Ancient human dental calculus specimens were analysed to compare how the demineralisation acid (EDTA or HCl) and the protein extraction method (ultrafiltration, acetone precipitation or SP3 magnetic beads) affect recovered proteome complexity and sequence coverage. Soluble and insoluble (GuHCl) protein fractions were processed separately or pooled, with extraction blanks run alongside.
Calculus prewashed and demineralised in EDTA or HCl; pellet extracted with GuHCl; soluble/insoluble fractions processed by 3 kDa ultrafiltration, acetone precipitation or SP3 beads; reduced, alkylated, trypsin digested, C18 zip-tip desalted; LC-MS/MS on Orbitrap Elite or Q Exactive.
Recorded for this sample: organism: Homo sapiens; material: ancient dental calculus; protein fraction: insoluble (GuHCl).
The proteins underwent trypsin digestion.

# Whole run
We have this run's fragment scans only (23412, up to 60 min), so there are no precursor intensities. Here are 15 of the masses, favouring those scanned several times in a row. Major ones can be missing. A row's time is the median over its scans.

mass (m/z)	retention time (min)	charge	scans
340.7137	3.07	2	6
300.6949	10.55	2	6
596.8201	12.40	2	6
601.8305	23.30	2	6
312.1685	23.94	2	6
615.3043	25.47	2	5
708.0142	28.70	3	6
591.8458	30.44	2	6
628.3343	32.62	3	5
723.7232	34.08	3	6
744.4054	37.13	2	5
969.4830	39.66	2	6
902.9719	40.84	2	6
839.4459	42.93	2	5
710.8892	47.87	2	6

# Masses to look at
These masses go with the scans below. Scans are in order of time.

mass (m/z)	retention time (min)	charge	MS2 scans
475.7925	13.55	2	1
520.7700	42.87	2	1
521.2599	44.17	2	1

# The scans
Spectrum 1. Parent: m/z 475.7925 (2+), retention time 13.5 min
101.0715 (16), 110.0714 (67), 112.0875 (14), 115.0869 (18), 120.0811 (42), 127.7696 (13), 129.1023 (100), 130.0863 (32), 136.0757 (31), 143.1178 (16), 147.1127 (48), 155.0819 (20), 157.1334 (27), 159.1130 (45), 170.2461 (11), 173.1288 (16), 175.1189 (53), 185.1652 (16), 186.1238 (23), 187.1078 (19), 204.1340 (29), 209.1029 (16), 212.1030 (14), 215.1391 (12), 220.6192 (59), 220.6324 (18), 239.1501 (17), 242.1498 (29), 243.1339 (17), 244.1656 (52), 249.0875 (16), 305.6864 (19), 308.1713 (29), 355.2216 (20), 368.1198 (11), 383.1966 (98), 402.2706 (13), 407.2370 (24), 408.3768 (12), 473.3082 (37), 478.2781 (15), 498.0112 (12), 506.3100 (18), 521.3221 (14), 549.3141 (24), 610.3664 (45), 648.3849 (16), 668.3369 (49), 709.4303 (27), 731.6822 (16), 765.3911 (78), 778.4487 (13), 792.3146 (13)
Peak assignments: y1 +K = 147.1127; y2 +G = 204.1340; y4 +VV = 402.2706; y5 +A = 473.3082; y6 +H = 610.3664; y6^2+ = 305.6864; y7 +V = 709.4303; y7^2+ = 355.2216; b3 +AGI = 242.1498; b5 +VH = 478.2781; b6 +A = 549.3141; b7 +V = 648.3849; y1-H2O = 129.1023; y1-NH3 = 130.0863; y2-H2O = 186.1238; y2-NH3 = 187.1078; a2 = 101.0715; a6 = 521.3221; VHA internal = 308.1713; GIVH internal = 407.2370; Imm-H = 110.0714
Plausible peptides:
1. AGIVHAVVGK | almost certain

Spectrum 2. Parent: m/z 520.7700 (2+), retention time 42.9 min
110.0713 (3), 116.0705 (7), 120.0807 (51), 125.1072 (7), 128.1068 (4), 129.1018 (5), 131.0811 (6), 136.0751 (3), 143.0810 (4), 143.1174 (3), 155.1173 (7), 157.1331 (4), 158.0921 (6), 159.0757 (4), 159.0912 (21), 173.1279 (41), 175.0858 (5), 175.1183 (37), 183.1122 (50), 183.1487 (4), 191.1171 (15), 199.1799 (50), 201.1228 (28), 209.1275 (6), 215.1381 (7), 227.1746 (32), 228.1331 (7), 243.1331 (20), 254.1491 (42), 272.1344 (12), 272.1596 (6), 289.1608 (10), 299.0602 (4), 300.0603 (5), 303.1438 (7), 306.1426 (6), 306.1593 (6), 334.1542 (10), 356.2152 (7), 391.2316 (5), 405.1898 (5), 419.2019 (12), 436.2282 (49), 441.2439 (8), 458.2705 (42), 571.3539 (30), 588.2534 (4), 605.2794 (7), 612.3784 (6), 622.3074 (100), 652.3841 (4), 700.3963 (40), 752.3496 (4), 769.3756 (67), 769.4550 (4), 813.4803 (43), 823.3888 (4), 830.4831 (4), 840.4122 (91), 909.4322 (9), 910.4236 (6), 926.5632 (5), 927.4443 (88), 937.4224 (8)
Peak assignments: y1 +R = 175.1183; y2 +N = 289.1608; y3 +F = 436.2282; y4 +W = 622.3074; y5 +F = 769.3756; y6 +A = 840.4122; y7 +S = 927.4443; b2 +IS = 201.1228; b3 +A = 272.1596; y1-NH3 = 158.0921; y2-NH3 = 272.1344; y3-NH3 = 419.2019; y4-NH3 = 605.2794; y4-NH3^2+ = 303.1438; y5-NH3 = 752.3496; y6-NH3 = 823.3888; y7-H2O = 909.4322; y7-NH3 = 910.4236; b2-H2O = 183.1122; b3-H2O = 254.1491; a2 = 173.1279; SA-CO internal = 131.0811; SA internal = 159.0757; SAF internal = 306.1426; FW-CO internal = 306.1593; FW internal = 334.1542; AFW internal = 405.1898; Imm-F = 120.0807; Imm-W = 159.0912
Plausible peptides:
1. ISAFWFNR | almost certain

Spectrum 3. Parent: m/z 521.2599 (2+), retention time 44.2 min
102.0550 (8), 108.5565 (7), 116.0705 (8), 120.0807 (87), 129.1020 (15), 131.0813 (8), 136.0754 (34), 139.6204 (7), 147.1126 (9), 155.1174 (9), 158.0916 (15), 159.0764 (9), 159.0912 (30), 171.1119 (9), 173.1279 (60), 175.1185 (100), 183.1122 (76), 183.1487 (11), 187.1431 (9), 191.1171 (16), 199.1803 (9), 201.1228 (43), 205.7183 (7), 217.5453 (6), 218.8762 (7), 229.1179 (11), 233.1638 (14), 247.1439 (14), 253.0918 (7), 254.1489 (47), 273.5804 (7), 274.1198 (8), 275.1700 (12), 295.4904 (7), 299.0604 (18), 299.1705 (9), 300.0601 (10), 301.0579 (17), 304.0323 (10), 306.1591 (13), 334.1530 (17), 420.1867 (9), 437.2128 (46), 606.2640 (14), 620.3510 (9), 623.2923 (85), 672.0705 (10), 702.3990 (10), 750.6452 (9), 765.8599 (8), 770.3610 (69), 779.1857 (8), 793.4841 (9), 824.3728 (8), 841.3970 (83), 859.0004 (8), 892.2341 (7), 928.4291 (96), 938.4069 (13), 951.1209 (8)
Relative to scan 2, this peptide measures about 0.98 Da heavier. The peaks in common include scan 2's b2 and y1. Shifted by that mass: scan 2's y3 to 437.2128, y4 to 623.2923, y5 to 770.3610, y6 to 841.3970, y7 to 928.4291.
Peak assignments: y1 +R = 175.1185; y3 +FN(deam) = 437.2128; y4 +W = 623.2923; y5 +F = 770.3610; y6 +A = 841.3970; y7 +S = 928.4291; b2 +IS = 201.1228; y1-NH3 = 158.0916; y3-NH3 = 420.1867; y4-NH3 = 606.2640; y6-NH3 = 824.3728; b2-H2O = 183.1122; b3-H2O = 254.1489; a2 = 173.1279; SA-CO internal = 131.0813; SA internal = 159.0764; FW-CO internal = 306.1591; FW internal = 334.1530; Imm-F = 120.0807; Imm-W = 159.0912
Plausible peptides:
1. ISAFWFN(deam)R | almost certain

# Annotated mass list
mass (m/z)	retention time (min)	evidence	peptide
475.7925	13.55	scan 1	AGIVHAVVGK
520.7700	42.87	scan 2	ISAFWFNR
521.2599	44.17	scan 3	ISAFWFN(deam)R